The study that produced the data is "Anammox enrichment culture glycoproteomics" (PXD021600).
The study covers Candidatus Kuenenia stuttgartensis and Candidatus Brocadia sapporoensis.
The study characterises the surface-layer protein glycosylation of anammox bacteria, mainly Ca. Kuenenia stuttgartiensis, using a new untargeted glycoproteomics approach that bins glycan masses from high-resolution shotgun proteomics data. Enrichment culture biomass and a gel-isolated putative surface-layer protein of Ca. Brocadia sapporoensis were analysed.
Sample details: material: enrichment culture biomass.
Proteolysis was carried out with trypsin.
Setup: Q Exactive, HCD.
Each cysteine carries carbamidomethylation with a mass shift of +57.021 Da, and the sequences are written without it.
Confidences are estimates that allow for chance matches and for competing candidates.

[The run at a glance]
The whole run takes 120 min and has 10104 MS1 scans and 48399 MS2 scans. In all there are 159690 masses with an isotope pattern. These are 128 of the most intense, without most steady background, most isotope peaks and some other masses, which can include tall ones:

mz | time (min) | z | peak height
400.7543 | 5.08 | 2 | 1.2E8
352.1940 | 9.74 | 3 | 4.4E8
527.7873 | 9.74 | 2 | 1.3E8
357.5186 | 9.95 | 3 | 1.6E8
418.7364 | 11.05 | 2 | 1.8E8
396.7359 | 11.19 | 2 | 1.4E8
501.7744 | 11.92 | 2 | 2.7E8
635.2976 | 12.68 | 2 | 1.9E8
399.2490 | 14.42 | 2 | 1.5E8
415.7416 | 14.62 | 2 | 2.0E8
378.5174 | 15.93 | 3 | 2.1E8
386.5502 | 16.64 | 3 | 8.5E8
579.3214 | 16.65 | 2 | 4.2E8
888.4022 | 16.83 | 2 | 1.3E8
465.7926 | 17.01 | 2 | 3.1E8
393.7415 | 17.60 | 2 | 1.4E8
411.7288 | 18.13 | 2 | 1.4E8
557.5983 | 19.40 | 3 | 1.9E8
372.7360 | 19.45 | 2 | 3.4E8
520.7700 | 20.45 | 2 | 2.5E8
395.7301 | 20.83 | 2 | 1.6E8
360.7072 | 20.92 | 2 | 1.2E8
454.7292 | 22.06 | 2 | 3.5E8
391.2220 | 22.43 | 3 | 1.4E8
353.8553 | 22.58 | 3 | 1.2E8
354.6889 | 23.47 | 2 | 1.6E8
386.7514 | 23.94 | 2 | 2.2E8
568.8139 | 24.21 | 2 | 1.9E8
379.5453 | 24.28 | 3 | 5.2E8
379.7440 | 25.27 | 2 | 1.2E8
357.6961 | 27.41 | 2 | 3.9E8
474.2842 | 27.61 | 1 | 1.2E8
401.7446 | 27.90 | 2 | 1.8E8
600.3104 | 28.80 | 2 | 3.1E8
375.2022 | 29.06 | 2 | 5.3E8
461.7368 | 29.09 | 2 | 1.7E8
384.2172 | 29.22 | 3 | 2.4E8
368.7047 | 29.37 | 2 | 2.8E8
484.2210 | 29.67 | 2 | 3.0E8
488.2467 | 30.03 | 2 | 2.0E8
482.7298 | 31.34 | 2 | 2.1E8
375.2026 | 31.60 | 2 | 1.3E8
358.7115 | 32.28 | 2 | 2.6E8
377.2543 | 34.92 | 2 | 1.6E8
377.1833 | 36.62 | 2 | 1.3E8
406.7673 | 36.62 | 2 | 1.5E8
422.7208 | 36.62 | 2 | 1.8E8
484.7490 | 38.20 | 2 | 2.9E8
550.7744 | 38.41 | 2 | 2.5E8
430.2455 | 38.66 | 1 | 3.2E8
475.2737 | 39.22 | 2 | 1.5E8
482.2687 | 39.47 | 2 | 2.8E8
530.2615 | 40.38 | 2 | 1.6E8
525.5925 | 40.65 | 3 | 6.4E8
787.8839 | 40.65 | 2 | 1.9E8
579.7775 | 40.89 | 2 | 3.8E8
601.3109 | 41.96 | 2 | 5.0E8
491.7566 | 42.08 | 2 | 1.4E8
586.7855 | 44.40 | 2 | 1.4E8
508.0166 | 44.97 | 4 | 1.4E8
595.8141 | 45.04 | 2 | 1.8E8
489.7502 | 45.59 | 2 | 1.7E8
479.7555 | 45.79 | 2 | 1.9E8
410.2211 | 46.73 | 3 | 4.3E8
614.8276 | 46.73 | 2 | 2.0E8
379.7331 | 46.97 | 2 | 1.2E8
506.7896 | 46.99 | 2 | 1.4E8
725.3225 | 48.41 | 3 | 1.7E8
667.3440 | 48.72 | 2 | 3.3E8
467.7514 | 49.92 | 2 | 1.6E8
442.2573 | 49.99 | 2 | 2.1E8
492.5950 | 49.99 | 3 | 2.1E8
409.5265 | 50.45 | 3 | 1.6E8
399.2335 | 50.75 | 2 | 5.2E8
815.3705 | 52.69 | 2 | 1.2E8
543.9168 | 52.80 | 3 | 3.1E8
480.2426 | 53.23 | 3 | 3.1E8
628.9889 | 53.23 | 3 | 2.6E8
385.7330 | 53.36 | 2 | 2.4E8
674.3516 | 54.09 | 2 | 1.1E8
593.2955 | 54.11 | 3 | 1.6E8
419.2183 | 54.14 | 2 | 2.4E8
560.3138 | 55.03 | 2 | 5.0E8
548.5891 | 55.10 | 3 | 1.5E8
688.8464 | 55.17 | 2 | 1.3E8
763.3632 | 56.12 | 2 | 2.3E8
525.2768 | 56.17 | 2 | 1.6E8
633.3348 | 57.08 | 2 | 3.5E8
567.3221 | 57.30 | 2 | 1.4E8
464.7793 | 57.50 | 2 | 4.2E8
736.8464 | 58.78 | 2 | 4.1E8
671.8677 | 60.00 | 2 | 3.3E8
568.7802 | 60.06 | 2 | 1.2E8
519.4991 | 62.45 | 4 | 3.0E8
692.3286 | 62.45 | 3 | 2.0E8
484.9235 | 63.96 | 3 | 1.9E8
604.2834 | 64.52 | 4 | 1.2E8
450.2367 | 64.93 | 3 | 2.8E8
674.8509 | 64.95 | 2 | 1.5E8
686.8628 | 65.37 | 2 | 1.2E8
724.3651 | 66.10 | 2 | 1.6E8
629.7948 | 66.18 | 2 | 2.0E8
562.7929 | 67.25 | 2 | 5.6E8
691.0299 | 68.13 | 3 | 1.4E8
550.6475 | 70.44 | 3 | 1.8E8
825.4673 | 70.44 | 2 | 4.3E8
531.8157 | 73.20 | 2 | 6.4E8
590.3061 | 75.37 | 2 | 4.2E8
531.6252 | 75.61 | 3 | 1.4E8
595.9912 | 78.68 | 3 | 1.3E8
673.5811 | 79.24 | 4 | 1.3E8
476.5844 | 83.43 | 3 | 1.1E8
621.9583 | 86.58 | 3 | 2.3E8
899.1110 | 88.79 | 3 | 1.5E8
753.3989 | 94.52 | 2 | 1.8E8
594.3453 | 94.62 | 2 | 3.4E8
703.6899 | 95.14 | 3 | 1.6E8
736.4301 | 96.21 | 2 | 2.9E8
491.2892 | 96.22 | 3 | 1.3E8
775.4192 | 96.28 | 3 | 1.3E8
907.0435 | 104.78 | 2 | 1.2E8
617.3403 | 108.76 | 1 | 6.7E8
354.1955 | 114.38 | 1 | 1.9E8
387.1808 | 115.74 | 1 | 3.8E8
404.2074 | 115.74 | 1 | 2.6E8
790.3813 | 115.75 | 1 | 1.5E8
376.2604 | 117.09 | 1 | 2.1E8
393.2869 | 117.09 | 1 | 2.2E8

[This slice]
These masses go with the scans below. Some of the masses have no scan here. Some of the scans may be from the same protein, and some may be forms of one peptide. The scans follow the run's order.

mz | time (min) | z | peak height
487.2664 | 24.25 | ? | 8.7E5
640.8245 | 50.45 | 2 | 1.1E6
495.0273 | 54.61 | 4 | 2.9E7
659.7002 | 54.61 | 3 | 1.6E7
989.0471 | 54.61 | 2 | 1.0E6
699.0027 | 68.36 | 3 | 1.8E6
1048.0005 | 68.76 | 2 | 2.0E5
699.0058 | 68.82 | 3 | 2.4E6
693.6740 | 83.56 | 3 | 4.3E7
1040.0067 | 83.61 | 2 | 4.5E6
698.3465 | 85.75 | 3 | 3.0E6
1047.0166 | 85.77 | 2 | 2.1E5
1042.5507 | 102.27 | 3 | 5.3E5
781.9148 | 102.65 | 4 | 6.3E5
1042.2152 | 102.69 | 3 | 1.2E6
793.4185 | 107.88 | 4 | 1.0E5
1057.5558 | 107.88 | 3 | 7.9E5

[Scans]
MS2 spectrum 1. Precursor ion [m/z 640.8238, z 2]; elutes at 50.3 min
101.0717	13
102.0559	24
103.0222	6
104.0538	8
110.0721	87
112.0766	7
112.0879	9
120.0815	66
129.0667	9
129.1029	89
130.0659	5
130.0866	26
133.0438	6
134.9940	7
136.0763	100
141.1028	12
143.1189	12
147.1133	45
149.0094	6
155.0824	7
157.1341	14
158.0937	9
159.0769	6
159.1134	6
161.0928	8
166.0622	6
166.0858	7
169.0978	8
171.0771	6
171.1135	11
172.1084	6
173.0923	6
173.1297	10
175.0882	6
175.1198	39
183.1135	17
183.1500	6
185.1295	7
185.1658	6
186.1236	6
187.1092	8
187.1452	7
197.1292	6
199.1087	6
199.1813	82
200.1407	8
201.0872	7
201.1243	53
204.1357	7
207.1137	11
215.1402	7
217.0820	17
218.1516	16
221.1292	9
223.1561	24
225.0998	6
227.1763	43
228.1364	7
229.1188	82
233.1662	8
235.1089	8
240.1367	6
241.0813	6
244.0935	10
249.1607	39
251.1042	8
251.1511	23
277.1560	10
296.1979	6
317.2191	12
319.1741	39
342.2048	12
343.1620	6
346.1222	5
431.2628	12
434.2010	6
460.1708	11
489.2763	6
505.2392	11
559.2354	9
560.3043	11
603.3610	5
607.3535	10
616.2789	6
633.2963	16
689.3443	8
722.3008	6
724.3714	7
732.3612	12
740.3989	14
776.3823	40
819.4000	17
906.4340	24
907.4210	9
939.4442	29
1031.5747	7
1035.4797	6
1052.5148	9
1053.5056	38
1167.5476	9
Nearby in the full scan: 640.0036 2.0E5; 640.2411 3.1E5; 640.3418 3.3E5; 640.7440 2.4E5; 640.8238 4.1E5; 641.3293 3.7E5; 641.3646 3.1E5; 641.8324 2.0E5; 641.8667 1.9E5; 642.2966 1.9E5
Plausible peptides: {"IDIYSEENVAK": 0.99}
From: Putative hydroxylamine oxidoreductase hao (hao_2, A0A2C9CG41, Kuenenia stuttgartiensis)
Fragment matches:
  102.06 immonium E
  129.10 y1-18
  130.09 y1-17
  136.08 immonium Y
  147.11 y1
  200.14 y2-18
  201.12 a2
  218.15 y2
  229.12 b2
  317.22 y3
  342.20 b3
  343.16 internal ENV
  431.26 y4
  460.17 internal SEEN
  560.30 y5
  689.34 y6
  776.38 y7
  939.44 y8
  1052.51 y9
  1167.55 y10

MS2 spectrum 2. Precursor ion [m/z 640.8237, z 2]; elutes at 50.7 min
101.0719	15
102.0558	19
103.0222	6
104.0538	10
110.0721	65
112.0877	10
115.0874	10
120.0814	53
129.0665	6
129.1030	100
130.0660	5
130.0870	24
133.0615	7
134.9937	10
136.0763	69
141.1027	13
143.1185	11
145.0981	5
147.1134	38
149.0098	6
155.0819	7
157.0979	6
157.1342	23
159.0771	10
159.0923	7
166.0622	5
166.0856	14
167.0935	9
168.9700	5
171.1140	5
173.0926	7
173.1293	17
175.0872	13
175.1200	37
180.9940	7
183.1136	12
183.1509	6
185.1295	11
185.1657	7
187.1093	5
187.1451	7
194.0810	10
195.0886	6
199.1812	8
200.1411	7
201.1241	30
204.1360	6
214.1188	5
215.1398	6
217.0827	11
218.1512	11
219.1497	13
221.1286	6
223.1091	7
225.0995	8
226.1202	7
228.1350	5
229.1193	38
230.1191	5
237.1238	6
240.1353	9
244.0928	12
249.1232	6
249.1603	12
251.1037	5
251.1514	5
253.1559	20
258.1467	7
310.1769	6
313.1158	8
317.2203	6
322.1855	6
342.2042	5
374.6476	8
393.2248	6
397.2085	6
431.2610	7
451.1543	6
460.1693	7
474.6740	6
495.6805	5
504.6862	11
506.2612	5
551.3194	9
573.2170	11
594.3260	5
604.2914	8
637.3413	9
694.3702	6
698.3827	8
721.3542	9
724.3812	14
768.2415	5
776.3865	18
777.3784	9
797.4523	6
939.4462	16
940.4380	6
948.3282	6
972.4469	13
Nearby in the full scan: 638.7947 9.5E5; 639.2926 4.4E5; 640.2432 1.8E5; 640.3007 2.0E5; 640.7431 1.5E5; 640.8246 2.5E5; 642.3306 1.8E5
The same precursor as scan 1 and at about the same time. The peaks in common include scan 1's b2, b3, y1, y2, y3, y4, y7 and y8.
Plausible peptides: {"IDIYSEENVAK": 0.99}
From: Putative hydroxylamine oxidoreductase hao (hao_2, A0A2C9CG41, Kuenenia stuttgartiensis)
Fragment matches:
  102.06 immonium E
  129.10 y1-18
  130.09 y1-17
  136.08 immonium Y
  147.11 y1
  200.14 y2-18
  201.12 a2
  218.15 y2
  229.12 b2
  317.22 y3
  342.20 b3
  431.26 y4
  460.17 internal SEEN
  776.39 y7
  939.45 y8

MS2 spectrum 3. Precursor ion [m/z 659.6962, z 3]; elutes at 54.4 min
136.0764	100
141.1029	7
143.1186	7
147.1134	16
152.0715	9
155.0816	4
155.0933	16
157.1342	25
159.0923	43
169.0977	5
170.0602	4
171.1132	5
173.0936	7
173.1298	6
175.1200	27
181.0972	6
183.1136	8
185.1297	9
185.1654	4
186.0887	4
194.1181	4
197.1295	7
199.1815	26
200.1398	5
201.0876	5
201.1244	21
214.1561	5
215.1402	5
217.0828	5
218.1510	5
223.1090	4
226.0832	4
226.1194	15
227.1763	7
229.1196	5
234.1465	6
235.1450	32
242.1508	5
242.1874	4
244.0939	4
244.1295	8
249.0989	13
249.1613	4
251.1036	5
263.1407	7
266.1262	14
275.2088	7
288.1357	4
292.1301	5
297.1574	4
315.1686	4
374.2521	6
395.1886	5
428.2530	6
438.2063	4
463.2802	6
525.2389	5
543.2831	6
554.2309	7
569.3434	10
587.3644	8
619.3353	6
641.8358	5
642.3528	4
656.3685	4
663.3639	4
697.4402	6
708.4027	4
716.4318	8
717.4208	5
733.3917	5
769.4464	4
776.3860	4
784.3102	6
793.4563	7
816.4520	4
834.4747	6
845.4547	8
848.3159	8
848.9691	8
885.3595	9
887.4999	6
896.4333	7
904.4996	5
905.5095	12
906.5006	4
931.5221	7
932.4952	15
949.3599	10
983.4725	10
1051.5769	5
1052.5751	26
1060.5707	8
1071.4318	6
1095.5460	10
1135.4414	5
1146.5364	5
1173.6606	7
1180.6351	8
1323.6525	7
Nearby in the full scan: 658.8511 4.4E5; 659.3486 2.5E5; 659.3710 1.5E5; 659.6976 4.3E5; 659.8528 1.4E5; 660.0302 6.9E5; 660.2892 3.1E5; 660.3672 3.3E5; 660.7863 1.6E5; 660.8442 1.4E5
Plausible peptides: {"IIADKIDIYSEENVAKR": 0.99}
From: Putative hydroxylamine oxidoreductase hao (hao_2, A0A2C9CG41, Kuenenia stuttgartiensis)
Fragment matches:
  136.08 immonium Y
  175.12 y1
  199.18 a2
  227.18 b2
  315.17 internal ADK
  374.25 y3
  428.25 internal IADK
  587.36 y5
  769.45 b7
  845.45 y7
  932.50 y8
  1095.55 y9
  1323.65 y11

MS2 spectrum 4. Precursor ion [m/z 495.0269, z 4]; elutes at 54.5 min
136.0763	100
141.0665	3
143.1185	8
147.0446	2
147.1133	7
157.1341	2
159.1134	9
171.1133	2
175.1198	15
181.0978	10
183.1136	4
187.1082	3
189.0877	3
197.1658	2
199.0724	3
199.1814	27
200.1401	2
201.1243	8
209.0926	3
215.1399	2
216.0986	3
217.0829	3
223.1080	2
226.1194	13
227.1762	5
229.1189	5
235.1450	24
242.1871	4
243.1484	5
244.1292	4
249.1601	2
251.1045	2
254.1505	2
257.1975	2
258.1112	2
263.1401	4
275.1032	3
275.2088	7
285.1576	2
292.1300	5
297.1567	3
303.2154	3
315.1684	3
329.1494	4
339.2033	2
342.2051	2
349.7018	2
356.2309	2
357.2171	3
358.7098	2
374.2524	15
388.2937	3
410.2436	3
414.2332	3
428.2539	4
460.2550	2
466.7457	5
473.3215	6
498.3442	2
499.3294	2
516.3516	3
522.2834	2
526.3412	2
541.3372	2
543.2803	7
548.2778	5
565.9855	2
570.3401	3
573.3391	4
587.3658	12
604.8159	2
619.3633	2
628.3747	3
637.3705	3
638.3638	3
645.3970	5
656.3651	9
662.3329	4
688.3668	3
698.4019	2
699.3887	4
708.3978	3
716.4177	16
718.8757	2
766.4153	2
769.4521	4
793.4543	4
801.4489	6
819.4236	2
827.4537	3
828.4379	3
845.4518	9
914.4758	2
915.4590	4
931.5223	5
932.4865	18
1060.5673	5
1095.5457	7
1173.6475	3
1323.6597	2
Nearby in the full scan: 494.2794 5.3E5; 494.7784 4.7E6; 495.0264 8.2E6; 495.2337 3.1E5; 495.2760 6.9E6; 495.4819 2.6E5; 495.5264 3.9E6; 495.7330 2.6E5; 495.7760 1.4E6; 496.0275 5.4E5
Same neutral mass as scan 3, in a different charge state and at about the same time. Shared peaks include scan 3's b7, y1, y3, y5, y7, y8, y9 and y11.
Plausible peptides: {"IIADKIDIYSEENVAKR": 0.90}
From: Putative hydroxylamine oxidoreductase hao (hao_2, A0A2C9CG41, Kuenenia stuttgartiensis)
Fragment matches:
  136.08 immonium Y
  143.12 internal VA-28
  171.11 internal VA
  175.12 y1
  189.09 internal SE-28
  199.07 internal SE-18
  199.18 a2
  200.14 internal AK
  201.12 internal ID-28
  217.08 internal SE
  223.11 internal YS-28
  227.18 b2
  229.12 internal ID
  242.19 internal KI
  244.13 internal DK
  251.10 internal YS
  285.16 internal NVA
  303.22 y2
  315.17 internal ADK
  342.21 internal IDI
  349.70 y6-18^2
  357.22 internal DKI
  358.71 y6^2
  374.25 y3
  428.25 internal IADK
  466.75 y8^2
  473.32 y4
  522.28 y13^3
  541.34 b5
  548.28 y9^2
  570.34 y5-17
  587.37 y5
  604.82 y10^2
  662.33 y11^2
  698.40 y6-18
  699.39 y6-17
  718.88 y12^2
  769.45 b7
  845.45 y7
  914.48 y8-18
  915.46 y8-17
  932.49 y8
  1095.55 y9
  1323.66 y11
Apparently also in the isolation window: VYQGINKLESQAEQLKK (4+, m/z 494.78): y1 147.11, b2 263.14, y2 275.21, y3 388.29, y4 516.35, y5 645.40, y8 931.52, y9 1060.57, y10 1173.65

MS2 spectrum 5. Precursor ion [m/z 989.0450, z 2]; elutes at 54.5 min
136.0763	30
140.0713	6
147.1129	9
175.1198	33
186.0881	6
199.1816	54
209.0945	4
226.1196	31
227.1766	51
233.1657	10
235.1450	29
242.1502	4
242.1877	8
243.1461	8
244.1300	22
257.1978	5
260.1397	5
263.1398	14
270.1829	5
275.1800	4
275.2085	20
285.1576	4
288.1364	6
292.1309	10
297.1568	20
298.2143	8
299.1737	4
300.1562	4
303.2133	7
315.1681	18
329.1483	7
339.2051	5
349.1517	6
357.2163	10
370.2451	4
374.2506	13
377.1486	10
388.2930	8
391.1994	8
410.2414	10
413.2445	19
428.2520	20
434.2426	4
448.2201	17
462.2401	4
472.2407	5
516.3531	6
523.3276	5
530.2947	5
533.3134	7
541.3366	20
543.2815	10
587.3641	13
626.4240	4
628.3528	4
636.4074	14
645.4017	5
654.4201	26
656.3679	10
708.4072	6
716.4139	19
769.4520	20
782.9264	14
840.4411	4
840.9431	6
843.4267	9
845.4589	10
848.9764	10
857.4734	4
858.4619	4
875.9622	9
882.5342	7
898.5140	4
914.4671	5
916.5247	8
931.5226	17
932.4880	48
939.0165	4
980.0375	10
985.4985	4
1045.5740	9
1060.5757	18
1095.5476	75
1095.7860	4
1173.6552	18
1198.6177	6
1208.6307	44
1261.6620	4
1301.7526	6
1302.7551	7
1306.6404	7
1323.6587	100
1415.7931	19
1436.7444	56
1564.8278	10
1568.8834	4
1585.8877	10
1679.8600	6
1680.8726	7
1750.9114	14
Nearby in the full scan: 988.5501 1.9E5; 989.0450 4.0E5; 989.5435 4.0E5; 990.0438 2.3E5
The same neutral mass as scan 4, at another charge and at about the same time. Shared peaks include scan 4's y1, y2, y3, y5, y7, y8, y9 and y11.
Plausible peptides: {"IIADKIDIYSEENVAKR": 0.99}
From: Putative hydroxylamine oxidoreductase hao (hao_2, A0A2C9CG41, Kuenenia stuttgartiensis)
Fragment matches:
  136.08 immonium Y
  175.12 y1
  199.18 a2
  227.18 b2
  242.19 internal KI
  244.13 internal DK
  285.16 internal NVA
  298.21 b3
  300.16 internal IAD
  303.21 y2
  315.17 internal ADK
  357.22 internal DKI
  374.25 y3
  413.24 b4
  428.25 internal IADK
  472.24 internal DKID
  523.33 b5-18
  541.34 b5
  587.36 y5
  626.42 a6
  636.41 b6-18
  654.42 b6
  716.41 y6
  769.45 b7
  782.93 y13^2
  840.44 y14^2
  840.94 y14^2+i
  845.46 y7
  875.96 y15^2
  882.53 b8
  914.47 y8-18
  932.49 y8
  980.04 prec-18^2
  1045.57 b9
  1095.55 y9
  1208.63 y10
  1261.66 b11
  1306.64 y11-17
  1323.66 y11
  1436.74 y12
  1564.83 y13
  1679.86 y14
  1680.87 y14+i
  1750.91 y15

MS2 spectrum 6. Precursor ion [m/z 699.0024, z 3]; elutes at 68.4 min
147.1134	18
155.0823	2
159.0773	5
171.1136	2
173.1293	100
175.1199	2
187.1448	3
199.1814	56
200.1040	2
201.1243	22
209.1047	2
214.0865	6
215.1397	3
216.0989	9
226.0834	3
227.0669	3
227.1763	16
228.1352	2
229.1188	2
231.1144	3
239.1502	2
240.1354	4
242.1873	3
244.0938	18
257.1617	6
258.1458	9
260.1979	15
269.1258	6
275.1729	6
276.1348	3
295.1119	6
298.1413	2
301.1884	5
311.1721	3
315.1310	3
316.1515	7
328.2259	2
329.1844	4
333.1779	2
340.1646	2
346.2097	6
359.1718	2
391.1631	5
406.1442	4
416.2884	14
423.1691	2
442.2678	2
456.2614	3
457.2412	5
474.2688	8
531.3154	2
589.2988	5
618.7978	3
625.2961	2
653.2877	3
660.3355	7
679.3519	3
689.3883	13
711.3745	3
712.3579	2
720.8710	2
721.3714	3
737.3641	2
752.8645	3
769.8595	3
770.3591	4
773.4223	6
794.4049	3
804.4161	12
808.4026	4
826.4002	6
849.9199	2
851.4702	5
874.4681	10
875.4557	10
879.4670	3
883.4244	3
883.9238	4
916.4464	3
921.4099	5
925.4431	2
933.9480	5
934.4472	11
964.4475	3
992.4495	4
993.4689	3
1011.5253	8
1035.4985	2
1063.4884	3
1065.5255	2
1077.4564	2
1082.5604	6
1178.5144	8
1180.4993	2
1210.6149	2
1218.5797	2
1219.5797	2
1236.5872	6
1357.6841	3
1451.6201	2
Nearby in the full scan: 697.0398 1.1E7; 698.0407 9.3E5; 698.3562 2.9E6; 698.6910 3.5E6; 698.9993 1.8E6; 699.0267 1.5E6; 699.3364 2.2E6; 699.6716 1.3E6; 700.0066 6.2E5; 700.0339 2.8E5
Plausible peptides: {"SLDQFM[Oxidation]FQAHTLADQAQK": 0.99}
From: Putative hydroxylamine oxidoreductase hao (hao_2, A0A2C9CG41, Kuenenia stuttgartiensis)
Fragment matches:
  147.11 y1
  173.13 a2
  201.12 b2
  257.16 y2-18
  258.15 y2-17
  275.17 y2
  298.14 b3-18
  315.13 internal ADQ
  316.15 b3
  329.18 y3-17
  346.21 y3
  391.16 internal DQF
  423.17 internal QFM[Oxidation]
  456.26 y4-18
  457.24 y4-17
  474.27 y4
  589.30 y5
  653.29 b11-17^2
  660.34 y6
  679.35 y12^2
  720.87 y13-64^2
  721.37 y13-64^2+i
  752.86 y13^2
  773.42 y7
  794.40 y14-64^2
  826.40 y14^2
  874.47 y8
  1011.53 y9
  1065.53 y10-17
  1082.56 y10
  1210.61 y11
  1357.68 y12

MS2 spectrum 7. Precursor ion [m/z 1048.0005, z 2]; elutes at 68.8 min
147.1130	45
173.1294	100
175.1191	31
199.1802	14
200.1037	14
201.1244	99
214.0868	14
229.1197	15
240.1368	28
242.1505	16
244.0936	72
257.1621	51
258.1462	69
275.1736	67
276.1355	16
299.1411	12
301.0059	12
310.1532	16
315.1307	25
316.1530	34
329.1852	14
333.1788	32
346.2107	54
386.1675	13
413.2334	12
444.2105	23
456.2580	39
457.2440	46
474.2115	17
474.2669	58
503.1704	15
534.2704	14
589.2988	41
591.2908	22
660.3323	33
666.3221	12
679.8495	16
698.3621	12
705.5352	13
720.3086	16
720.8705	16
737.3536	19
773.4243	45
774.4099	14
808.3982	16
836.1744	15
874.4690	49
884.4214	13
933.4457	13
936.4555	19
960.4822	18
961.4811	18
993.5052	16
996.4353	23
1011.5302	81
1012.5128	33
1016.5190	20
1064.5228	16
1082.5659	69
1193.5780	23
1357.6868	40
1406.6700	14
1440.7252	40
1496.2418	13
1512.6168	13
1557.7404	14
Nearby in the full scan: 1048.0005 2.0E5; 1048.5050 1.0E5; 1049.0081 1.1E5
Same neutral mass as scan 6, in a different charge state and at about the same time. The peaks in common include that scan's y4, y5, y6, y7, y8, y9, y10 and y12.
Plausible peptides: {"SLDQFM[Oxidation]FQAHTLADQAQK": 0.99}
From: Putative hydroxylamine oxidoreductase hao (hao_2, A0A2C9CG41, Kuenenia stuttgartiensis)
Fragment matches:
  147.11 y1
  173.13 a2
  200.10 internal QA
  201.12 b2
  229.12 internal LD
  244.09 internal DQ
  257.16 y2-18
  258.15 y2-17
  275.17 y2
  276.14 internal QF
  310.15 internal AHT
  315.13 internal ADQ
  316.15 b3
  329.19 y3-17
  346.21 y3
  386.17 internal ADQA
  444.21 b4
  456.26 y4-18
  457.24 y4-17
  474.27 y4
  589.30 y5
  660.33 y6
  720.31 b6-18
  773.42 y7
  874.47 y8
  993.51 y9-18
  1011.53 y9
  1082.57 y10
  1357.69 y12
  1440.73 y13-64
  1557.74 b14-64

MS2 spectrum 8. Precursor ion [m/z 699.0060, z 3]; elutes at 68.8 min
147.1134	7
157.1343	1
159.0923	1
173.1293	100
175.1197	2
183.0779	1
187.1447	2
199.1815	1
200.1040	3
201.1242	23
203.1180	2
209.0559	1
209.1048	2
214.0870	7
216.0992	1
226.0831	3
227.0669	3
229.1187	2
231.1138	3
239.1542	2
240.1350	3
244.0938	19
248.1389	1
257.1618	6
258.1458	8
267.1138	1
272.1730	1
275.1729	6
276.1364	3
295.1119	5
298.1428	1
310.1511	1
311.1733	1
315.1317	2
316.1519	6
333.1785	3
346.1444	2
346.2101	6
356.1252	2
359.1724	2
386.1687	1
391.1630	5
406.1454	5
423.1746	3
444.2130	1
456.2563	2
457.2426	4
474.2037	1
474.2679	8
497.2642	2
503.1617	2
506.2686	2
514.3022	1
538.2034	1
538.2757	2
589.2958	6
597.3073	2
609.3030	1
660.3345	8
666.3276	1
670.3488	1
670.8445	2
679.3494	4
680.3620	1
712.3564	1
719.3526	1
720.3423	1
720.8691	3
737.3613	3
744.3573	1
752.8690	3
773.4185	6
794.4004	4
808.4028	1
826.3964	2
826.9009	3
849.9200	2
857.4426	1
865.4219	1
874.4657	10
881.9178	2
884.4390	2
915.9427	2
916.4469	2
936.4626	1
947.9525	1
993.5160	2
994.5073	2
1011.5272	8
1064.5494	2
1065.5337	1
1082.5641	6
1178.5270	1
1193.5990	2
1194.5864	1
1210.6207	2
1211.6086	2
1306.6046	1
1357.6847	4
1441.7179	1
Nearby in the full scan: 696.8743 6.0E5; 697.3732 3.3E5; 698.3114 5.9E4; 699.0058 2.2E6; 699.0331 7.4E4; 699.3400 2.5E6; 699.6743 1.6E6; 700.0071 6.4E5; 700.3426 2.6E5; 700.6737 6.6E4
Same neutral mass as scan 7, at another charge and at about the same time. Recurring here: that scan's y4, y5, y6, y7, y8, y9, y10 and y12.
Plausible peptides: {"SLDQFM[Oxidation]FQAHTLADQAQK": 0.99}
From: Putative hydroxylamine oxidoreductase hao (hao_2, A0A2C9CG41, Kuenenia stuttgartiensis)
Fragment matches:
  147.11 y1
  173.13 a2
  200.10 internal QA
  201.12 b2
  209.10 internal AH
  216.10 internal DQ-28
  229.12 internal LD
  244.09 internal DQ
  248.14 internal QF-28
  257.16 y2-18
  258.15 y2-17
  275.17 y2
  276.14 internal QF
  295.11 internal FM[Oxidation]
  298.14 b3-18
  310.15 internal AHT
  315.13 internal ADQ
  316.15 b3
  346.21 y3
  386.17 internal ADQA
  391.16 internal DQF
  423.17 internal QFM[Oxidation]
  444.21 b4
  456.26 y4-18
  457.24 y4-17
  474.27 y4
  497.26 y9-18^2
  506.27 y9^2
  589.30 y5
  597.31 y11-17^2
  660.33 y6
  670.35 y12-18^2
  670.84 y12-18^2+i
  679.35 y12^2
  720.87 y13-64^2
  744.36 y13-17^2
  752.87 y13^2
  773.42 y7
  794.40 y14-64^2
  826.40 y14^2
  826.90 y14^2+i
  857.44 y8-17
  874.47 y8
  881.92 y15-17^2
  915.94 y16-64^2
  916.45 y16-64^2+i
  947.95 y16^2
  993.52 y9-18
  994.51 y9-17
  1011.53 y9
  1064.55 y10-18
  1065.53 y10-17
  1082.56 y10
  1193.60 y11-17
  1210.62 y11
  1357.68 y12

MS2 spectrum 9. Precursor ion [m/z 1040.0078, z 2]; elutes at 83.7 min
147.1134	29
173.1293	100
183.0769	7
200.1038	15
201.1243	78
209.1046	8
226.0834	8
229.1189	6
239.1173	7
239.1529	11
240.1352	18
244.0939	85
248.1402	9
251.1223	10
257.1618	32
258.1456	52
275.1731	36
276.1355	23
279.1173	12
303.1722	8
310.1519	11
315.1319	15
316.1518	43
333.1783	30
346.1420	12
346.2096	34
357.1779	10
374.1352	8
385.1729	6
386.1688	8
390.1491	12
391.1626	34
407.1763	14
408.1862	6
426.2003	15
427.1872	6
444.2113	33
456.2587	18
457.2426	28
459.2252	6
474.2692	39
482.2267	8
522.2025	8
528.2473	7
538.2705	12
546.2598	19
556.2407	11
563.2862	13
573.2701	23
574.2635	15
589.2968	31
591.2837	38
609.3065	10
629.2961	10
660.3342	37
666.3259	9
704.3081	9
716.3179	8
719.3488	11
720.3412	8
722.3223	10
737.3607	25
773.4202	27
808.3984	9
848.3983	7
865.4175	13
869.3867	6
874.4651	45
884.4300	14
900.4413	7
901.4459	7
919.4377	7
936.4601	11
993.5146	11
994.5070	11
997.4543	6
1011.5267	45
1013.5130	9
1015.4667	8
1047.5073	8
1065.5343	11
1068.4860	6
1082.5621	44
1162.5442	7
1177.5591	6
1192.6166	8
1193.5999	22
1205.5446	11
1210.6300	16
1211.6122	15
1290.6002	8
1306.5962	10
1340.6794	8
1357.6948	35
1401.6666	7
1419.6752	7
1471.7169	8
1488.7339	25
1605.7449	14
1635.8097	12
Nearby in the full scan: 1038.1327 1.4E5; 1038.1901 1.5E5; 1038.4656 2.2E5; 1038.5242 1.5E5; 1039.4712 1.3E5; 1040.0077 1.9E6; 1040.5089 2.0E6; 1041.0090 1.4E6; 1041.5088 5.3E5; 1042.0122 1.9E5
Relative to scan 6, this peptide measures about 15.98 Da lighter. Recurring here: scan 6's y5, y6, y7, y8, y9, y10, y11 and y12.
Plausible peptides: {"SLDQFMFQAHTLADQAQK": 0.99}
From: Putative hydroxylamine oxidoreductase hao (hao_2, A0A2C9CG41, Kuenenia stuttgartiensis)
Fragment matches:
  147.11 y1
  173.13 a2
  200.10 internal QA
  201.12 b2
  209.10 internal AH
  229.12 internal LD
  239.12 internal HT
  244.09 internal DQ
  248.14 internal QF-28
  251.12 internal FM-28
  257.16 y2-18
  258.15 y2-17
  275.17 y2
  276.14 internal QF
  279.12 internal FM
  310.15 internal AHT
  315.13 internal ADQ
  316.15 b3
  346.21 y3
  357.18 internal LDQ
  386.17 internal ADQA
  391.16 internal DQF
  407.18 internal QFM
  426.20 b4-18
  427.19 b4-17
  444.21 b4
  456.26 y4-18
  457.24 y4-17
  474.27 y4
  522.20 internal DQFM
  563.29 a5
  573.27 b5-18
  589.30 y5
  591.28 b5
  660.33 y6
  704.31 b6-18
  722.32 b6
  773.42 y7
  869.39 b7
  874.47 y8
  993.51 y9-18
  994.51 y9-17
  997.45 b8
  1011.53 y9
  1065.53 y10-17
  1068.49 b9
  1082.56 y10
  1177.56 a10
  1192.62 y11-18
  1193.60 y11-17
  1205.54 b10
  1210.63 y11
  1306.60 b11
  1357.69 y12
  1401.67 b12-18
  1419.68 b12
  1471.72 y13-17
  1488.73 y13
  1605.74 b14
  1635.81 y14

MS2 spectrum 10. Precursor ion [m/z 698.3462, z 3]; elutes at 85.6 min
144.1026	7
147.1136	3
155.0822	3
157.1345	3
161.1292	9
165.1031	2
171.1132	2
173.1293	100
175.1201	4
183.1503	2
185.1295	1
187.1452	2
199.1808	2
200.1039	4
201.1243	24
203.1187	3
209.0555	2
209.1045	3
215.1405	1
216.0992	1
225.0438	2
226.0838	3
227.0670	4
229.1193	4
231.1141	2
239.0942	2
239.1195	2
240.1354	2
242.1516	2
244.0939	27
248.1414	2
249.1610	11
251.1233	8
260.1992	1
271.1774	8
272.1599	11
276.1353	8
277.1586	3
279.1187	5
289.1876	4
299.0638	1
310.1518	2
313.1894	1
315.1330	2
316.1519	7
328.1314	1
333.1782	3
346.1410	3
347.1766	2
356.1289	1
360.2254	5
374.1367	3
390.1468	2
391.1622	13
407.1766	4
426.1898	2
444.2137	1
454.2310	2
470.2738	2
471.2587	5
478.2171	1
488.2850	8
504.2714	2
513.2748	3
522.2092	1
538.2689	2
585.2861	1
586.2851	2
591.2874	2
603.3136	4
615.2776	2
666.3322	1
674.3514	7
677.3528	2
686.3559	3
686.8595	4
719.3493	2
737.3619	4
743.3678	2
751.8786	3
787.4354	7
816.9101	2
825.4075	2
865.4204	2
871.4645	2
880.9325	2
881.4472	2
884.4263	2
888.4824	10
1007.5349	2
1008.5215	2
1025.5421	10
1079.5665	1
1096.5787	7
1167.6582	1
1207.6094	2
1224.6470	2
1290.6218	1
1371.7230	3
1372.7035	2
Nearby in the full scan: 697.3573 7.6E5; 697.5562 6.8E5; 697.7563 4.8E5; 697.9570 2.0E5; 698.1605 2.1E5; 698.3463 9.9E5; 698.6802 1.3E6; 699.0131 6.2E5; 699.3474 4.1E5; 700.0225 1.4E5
Plausible peptides: no reliable match

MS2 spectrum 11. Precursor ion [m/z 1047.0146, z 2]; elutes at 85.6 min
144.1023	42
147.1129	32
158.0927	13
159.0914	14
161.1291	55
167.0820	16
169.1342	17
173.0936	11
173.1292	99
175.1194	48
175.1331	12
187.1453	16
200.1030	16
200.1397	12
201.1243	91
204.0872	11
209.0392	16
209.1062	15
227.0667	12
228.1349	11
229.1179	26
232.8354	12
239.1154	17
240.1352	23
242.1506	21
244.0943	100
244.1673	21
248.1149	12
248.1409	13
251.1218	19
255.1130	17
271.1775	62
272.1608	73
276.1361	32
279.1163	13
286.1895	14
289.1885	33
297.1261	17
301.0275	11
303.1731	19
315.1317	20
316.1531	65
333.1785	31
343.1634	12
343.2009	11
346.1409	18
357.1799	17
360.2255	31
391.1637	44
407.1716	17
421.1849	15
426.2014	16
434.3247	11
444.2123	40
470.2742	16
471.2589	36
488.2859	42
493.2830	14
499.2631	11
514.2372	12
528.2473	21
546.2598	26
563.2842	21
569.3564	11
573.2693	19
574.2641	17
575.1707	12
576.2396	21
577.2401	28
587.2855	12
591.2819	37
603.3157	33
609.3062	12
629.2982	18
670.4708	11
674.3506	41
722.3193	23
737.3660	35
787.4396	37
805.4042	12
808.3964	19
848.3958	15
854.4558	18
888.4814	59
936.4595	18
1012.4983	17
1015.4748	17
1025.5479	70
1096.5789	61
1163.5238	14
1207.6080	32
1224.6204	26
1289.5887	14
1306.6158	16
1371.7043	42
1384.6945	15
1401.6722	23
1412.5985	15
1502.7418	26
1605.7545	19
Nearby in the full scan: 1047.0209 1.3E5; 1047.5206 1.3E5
Plausible peptides: unidentified

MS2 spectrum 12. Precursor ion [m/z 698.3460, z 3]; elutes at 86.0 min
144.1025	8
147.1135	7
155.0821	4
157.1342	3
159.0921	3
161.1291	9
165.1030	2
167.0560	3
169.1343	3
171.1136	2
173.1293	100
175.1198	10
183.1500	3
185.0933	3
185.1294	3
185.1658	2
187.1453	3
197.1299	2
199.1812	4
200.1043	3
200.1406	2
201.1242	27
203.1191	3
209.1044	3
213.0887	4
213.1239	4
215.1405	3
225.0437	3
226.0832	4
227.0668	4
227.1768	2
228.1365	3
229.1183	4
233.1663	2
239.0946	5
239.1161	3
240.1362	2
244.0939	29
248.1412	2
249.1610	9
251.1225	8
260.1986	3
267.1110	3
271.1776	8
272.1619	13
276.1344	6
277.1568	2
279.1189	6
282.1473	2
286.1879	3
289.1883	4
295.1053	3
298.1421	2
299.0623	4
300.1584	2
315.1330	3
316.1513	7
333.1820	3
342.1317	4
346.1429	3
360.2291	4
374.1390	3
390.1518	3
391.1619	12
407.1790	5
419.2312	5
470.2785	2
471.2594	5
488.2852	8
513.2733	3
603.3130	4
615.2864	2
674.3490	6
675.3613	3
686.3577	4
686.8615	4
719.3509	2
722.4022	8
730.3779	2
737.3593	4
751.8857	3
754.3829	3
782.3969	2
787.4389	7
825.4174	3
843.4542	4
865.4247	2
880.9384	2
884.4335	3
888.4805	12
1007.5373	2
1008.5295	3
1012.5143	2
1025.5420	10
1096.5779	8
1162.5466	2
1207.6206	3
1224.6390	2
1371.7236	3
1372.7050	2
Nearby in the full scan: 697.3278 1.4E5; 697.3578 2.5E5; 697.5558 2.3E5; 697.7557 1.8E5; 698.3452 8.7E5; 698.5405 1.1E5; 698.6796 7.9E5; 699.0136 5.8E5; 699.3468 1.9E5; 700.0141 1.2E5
Plausible peptides: no confident match

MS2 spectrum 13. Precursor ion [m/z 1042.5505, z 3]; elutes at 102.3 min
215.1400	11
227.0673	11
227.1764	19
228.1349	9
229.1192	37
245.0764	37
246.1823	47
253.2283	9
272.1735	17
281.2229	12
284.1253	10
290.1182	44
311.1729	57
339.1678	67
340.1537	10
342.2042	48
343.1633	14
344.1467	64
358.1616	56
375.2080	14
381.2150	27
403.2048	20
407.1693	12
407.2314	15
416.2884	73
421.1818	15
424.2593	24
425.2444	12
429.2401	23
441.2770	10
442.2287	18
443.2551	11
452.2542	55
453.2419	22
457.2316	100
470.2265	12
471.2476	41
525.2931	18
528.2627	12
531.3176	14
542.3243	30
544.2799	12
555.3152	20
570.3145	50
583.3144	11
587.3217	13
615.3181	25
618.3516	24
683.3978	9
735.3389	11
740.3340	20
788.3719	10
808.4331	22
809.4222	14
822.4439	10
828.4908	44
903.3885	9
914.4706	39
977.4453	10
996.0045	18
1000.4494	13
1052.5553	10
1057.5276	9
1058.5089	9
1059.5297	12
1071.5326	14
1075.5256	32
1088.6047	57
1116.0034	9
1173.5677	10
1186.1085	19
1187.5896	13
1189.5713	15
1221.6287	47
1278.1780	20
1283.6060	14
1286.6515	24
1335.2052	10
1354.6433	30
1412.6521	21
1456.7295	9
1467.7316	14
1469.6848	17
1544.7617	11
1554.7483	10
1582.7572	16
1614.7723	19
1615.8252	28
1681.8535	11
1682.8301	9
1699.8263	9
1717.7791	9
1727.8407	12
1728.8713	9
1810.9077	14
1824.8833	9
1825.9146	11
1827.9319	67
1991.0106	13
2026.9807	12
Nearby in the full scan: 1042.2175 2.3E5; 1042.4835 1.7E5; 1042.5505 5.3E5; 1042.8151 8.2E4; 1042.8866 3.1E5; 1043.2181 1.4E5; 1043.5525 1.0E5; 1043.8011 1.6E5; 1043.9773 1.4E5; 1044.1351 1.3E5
Plausible peptides: none found

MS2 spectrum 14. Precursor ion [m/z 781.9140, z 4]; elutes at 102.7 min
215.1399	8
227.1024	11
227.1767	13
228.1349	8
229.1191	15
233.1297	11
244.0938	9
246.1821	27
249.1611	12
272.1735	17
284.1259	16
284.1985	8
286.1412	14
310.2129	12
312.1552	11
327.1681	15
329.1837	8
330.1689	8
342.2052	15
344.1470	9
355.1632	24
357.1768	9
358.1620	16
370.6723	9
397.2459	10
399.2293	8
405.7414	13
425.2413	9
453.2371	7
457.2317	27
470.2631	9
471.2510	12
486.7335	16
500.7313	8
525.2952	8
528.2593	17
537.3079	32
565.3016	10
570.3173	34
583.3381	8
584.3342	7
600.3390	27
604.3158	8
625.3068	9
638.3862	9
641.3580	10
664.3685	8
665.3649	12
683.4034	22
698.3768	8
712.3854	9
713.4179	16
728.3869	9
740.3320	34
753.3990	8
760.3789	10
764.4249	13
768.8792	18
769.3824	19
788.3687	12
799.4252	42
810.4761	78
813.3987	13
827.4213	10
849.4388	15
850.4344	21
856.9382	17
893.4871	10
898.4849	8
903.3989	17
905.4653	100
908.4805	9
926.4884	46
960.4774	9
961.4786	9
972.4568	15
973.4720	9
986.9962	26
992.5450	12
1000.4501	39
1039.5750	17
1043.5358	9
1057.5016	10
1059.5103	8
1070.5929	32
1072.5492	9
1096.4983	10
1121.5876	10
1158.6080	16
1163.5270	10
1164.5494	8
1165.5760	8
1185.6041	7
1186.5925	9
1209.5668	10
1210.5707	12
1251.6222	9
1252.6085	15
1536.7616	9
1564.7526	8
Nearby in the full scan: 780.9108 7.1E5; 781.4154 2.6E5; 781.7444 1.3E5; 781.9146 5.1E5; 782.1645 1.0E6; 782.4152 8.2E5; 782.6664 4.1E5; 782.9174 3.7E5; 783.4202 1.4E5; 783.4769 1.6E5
Plausible peptides: {"IVEDLIADGLLYPDAANRDPYPLSD[Dehydrated]GIVK": 0.75, "IVEDLIADGLLYPDAANRDPYPLS[Dehydrated]DGIVK": 0.10}
Positional isomers that this scan does not fully resolve.
From: Putative hydroxylamine oxidoreductase hao (hao_2, A0A2C9CG41, Kuenenia stuttgartiensis)
Fragment matches for the leading candidate:
  244.09 internal ADG
  246.18 y2
  284.13 internal PDA
  284.20 internal GLL
  286.14 internal DGL
  342.21 b3
  344.15 internal VED
  355.16 internal PDAA
  357.18 internal IADG
  358.16 internal EDL
  405.74 y8^2
  457.23 b4
  471.25 internal EDLI
  565.30 internal PLSD[Dehydrated]GI
  570.32 b5
  600.34 y6
  625.31 internal PDAANR
  683.40 b6
  713.42 y7
  728.39 y13^2
  799.43 y15^2
  810.48 y8
  856.94 y16^2
  905.47 y17^2
  908.48 b9-18
  926.49 b9
  987.00 y18^2
  1039.58 b10
  1043.54 y19^2
  1070.59 y10

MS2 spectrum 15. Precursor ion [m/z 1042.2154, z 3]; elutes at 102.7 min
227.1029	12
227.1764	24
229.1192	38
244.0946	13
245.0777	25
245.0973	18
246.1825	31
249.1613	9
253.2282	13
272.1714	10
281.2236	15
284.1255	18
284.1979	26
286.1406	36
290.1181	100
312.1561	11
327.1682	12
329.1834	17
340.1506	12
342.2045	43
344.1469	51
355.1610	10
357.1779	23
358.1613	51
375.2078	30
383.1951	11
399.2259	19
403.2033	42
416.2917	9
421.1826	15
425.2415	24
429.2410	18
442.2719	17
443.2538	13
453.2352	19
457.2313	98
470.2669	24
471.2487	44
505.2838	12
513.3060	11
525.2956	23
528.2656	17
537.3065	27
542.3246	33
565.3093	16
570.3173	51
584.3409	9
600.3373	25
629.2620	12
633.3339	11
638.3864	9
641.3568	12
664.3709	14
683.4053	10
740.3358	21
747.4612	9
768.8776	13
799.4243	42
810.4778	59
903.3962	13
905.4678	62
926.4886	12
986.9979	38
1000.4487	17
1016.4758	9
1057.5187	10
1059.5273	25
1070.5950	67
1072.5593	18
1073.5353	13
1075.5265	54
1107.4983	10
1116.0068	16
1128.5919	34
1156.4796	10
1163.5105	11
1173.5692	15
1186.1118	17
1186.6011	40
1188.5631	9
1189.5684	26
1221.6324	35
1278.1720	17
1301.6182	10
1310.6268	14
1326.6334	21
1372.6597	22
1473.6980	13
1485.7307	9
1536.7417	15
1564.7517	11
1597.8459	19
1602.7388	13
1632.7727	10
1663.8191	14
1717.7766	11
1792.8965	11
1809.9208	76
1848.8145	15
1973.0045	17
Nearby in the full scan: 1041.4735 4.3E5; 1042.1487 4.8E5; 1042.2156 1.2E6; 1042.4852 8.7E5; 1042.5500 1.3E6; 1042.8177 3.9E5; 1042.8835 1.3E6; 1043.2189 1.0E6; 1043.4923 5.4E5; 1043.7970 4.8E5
Plausible peptides: {"IVEDLIADGLLYPDAANRDPYPLSD[Dehydrated]GIVK": 0.85}
From: Putative hydroxylamine oxidoreductase hao (hao_2, A0A2C9CG41, Kuenenia stuttgartiensis)
Fragment matches:
  244.09 internal ADG
  246.18 y2
  284.13 internal PDA
  284.20 internal GLL
  286.14 internal DGL
  340.15 internal EDL-18
  342.20 b3
  344.15 internal VED
  355.16 internal PDAA
  357.18 internal IADG
  358.16 internal EDL
  399.23 internal DGLL
  416.29 y4
  457.23 b4
  471.25 internal EDLI
  513.31 y5
  542.32 a5
  570.32 b5
  600.34 y6
  683.41 b6
  799.42 y15^2
  810.48 y8
  905.47 y17^2
  926.49 b9
  987.00 y18^2
  1070.60 y10
  1128.59 y21^2
  1186.11 y22^2
  1221.63 y23^2
  1278.17 y24^2
  1597.85 y15
  1792.90 y17-17
  1809.92 y17
  1973.00 y18

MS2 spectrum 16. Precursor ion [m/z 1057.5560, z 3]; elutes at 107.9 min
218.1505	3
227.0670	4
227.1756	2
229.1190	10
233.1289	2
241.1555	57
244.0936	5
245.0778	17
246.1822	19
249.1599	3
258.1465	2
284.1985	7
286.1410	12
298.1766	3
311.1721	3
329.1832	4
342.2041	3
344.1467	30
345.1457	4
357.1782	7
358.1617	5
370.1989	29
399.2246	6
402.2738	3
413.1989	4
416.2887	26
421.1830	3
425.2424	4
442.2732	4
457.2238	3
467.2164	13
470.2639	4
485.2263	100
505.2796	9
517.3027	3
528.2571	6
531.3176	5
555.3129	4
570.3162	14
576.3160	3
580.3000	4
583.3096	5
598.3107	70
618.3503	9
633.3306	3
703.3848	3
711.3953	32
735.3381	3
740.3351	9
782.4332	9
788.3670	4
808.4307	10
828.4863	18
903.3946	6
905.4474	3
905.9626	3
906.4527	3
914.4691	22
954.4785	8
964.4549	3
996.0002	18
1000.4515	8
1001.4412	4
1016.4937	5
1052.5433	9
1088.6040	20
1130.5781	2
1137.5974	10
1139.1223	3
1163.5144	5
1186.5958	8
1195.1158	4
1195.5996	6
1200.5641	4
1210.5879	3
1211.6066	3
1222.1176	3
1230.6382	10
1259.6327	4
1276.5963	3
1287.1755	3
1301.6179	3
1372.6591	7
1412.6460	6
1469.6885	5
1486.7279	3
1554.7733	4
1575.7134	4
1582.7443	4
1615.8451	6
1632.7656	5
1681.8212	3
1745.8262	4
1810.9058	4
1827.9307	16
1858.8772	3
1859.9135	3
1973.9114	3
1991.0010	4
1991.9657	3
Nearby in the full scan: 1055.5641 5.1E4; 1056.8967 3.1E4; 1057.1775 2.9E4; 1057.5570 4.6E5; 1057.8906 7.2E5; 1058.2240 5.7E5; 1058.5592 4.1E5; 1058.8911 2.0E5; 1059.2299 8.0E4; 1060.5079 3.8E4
Plausible peptides: {"[Formyl]-IVEDLIADGLLYPDAANRDPYPLSDGIVK": 0.90}
From: Putative hydroxylamine oxidoreductase hao (hao_2, A0A2C9CG41, Kuenenia stuttgartiensis)
Fragment matches:
  227.07 internal ED-18
  227.18 internal LI
  229.12 internal VE
  241.16 b2
  244.09 internal ADG
  245.08 internal ED
  246.18 y2
  284.20 internal GLL
  286.14 internal DGL
  298.18 internal PLS
  342.20 a3
  344.15 internal VED
  357.18 internal IADG
  358.16 internal EDL
  370.20 b3
  399.22 internal DGLL
  416.29 y4
  467.22 b4-18
  485.23 b4
  531.32 y5
  570.32 a5
  580.30 b5-18
  583.31 internal PLSDGI
  598.31 b5
  618.35 y6
  711.40 b6
  782.43 b7
  808.43 y15^2
  828.49 y8
  905.96 y17-17^2
  914.47 y17^2
  954.48 b9
  996.00 y18^2
  1052.54 y19^2
  1088.60 y10
  1137.60 y21^2
  1186.60 y11-17
  1195.12 y22^2
  1211.61 b22-18^2
  1222.12 y23-17^2
  1230.64 y23^2
  1287.18 y24^2
  1615.85 y15
  1810.91 y17-17
  1827.93 y17
  1991.00 y18

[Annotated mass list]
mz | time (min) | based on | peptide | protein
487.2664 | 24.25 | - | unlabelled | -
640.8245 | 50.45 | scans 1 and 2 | IDIYSEENVAK | Putative hydroxylamine oxidoreductase hao (A0A2C9CG41)
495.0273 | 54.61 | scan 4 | IIADKIDIYSEENVAKR | Putative hydroxylamine oxidoreductase hao (A0A2C9CG41)
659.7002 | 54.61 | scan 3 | IIADKIDIYSEENVAKR | Putative hydroxylamine oxidoreductase hao (A0A2C9CG41)
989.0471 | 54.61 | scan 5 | IIADKIDIYSEENVAKR | Putative hydroxylamine oxidoreductase hao (A0A2C9CG41)
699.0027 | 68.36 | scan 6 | SLDQFM[Oxidation]FQAHTLADQAQK | Putative hydroxylamine oxidoreductase hao (A0A2C9CG41)
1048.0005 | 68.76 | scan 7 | SLDQFM[Oxidation]FQAHTLADQAQK | Putative hydroxylamine oxidoreductase hao (A0A2C9CG41)
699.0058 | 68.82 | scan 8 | SLDQFM[Oxidation]FQAHTLADQAQK | Putative hydroxylamine oxidoreductase hao (A0A2C9CG41)
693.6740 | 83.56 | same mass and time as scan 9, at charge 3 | SLDQFMFQAHTLADQAQK | Putative hydroxylamine oxidoreductase hao (A0A2C9CG41)
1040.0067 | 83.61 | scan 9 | SLDQFMFQAHTLADQAQK | Putative hydroxylamine oxidoreductase hao (A0A2C9CG41)
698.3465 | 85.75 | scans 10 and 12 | unlabelled | -
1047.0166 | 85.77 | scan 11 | unlabelled | -
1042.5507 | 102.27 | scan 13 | unlabelled | -
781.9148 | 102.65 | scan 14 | IVEDLIADGLLYPDAANRDPYPLSD[Dehydrated]GIVK (site uncertain) | Putative hydroxylamine oxidoreductase hao (A0A2C9CG41)
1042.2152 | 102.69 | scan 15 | IVEDLIADGLLYPDAANRDPYPLSD[Dehydrated]GIVK | Putative hydroxylamine oxidoreductase hao (A0A2C9CG41)
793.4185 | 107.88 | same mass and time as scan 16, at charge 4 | [Formyl]-IVEDLIADGLLYPDAANRDPYPLSDGIVK | Putative hydroxylamine oxidoreductase hao (A0A2C9CG41)
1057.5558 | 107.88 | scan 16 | [Formyl]-IVEDLIADGLLYPDAANRDPYPLSDGIVK | Putative hydroxylamine oxidoreductase hao (A0A2C9CG41)

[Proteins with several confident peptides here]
- Scans 1, 2, 3, 4, 5, 6, 7, 8, 9, 14, 15 and 16: 4 peptides of Putative hydroxylamine oxidoreductase hao (hao_2, A0A2C9CG41, Kuenenia stuttgartiensis). These scans cover residues 355-371 and 393-439 of its 545 residues.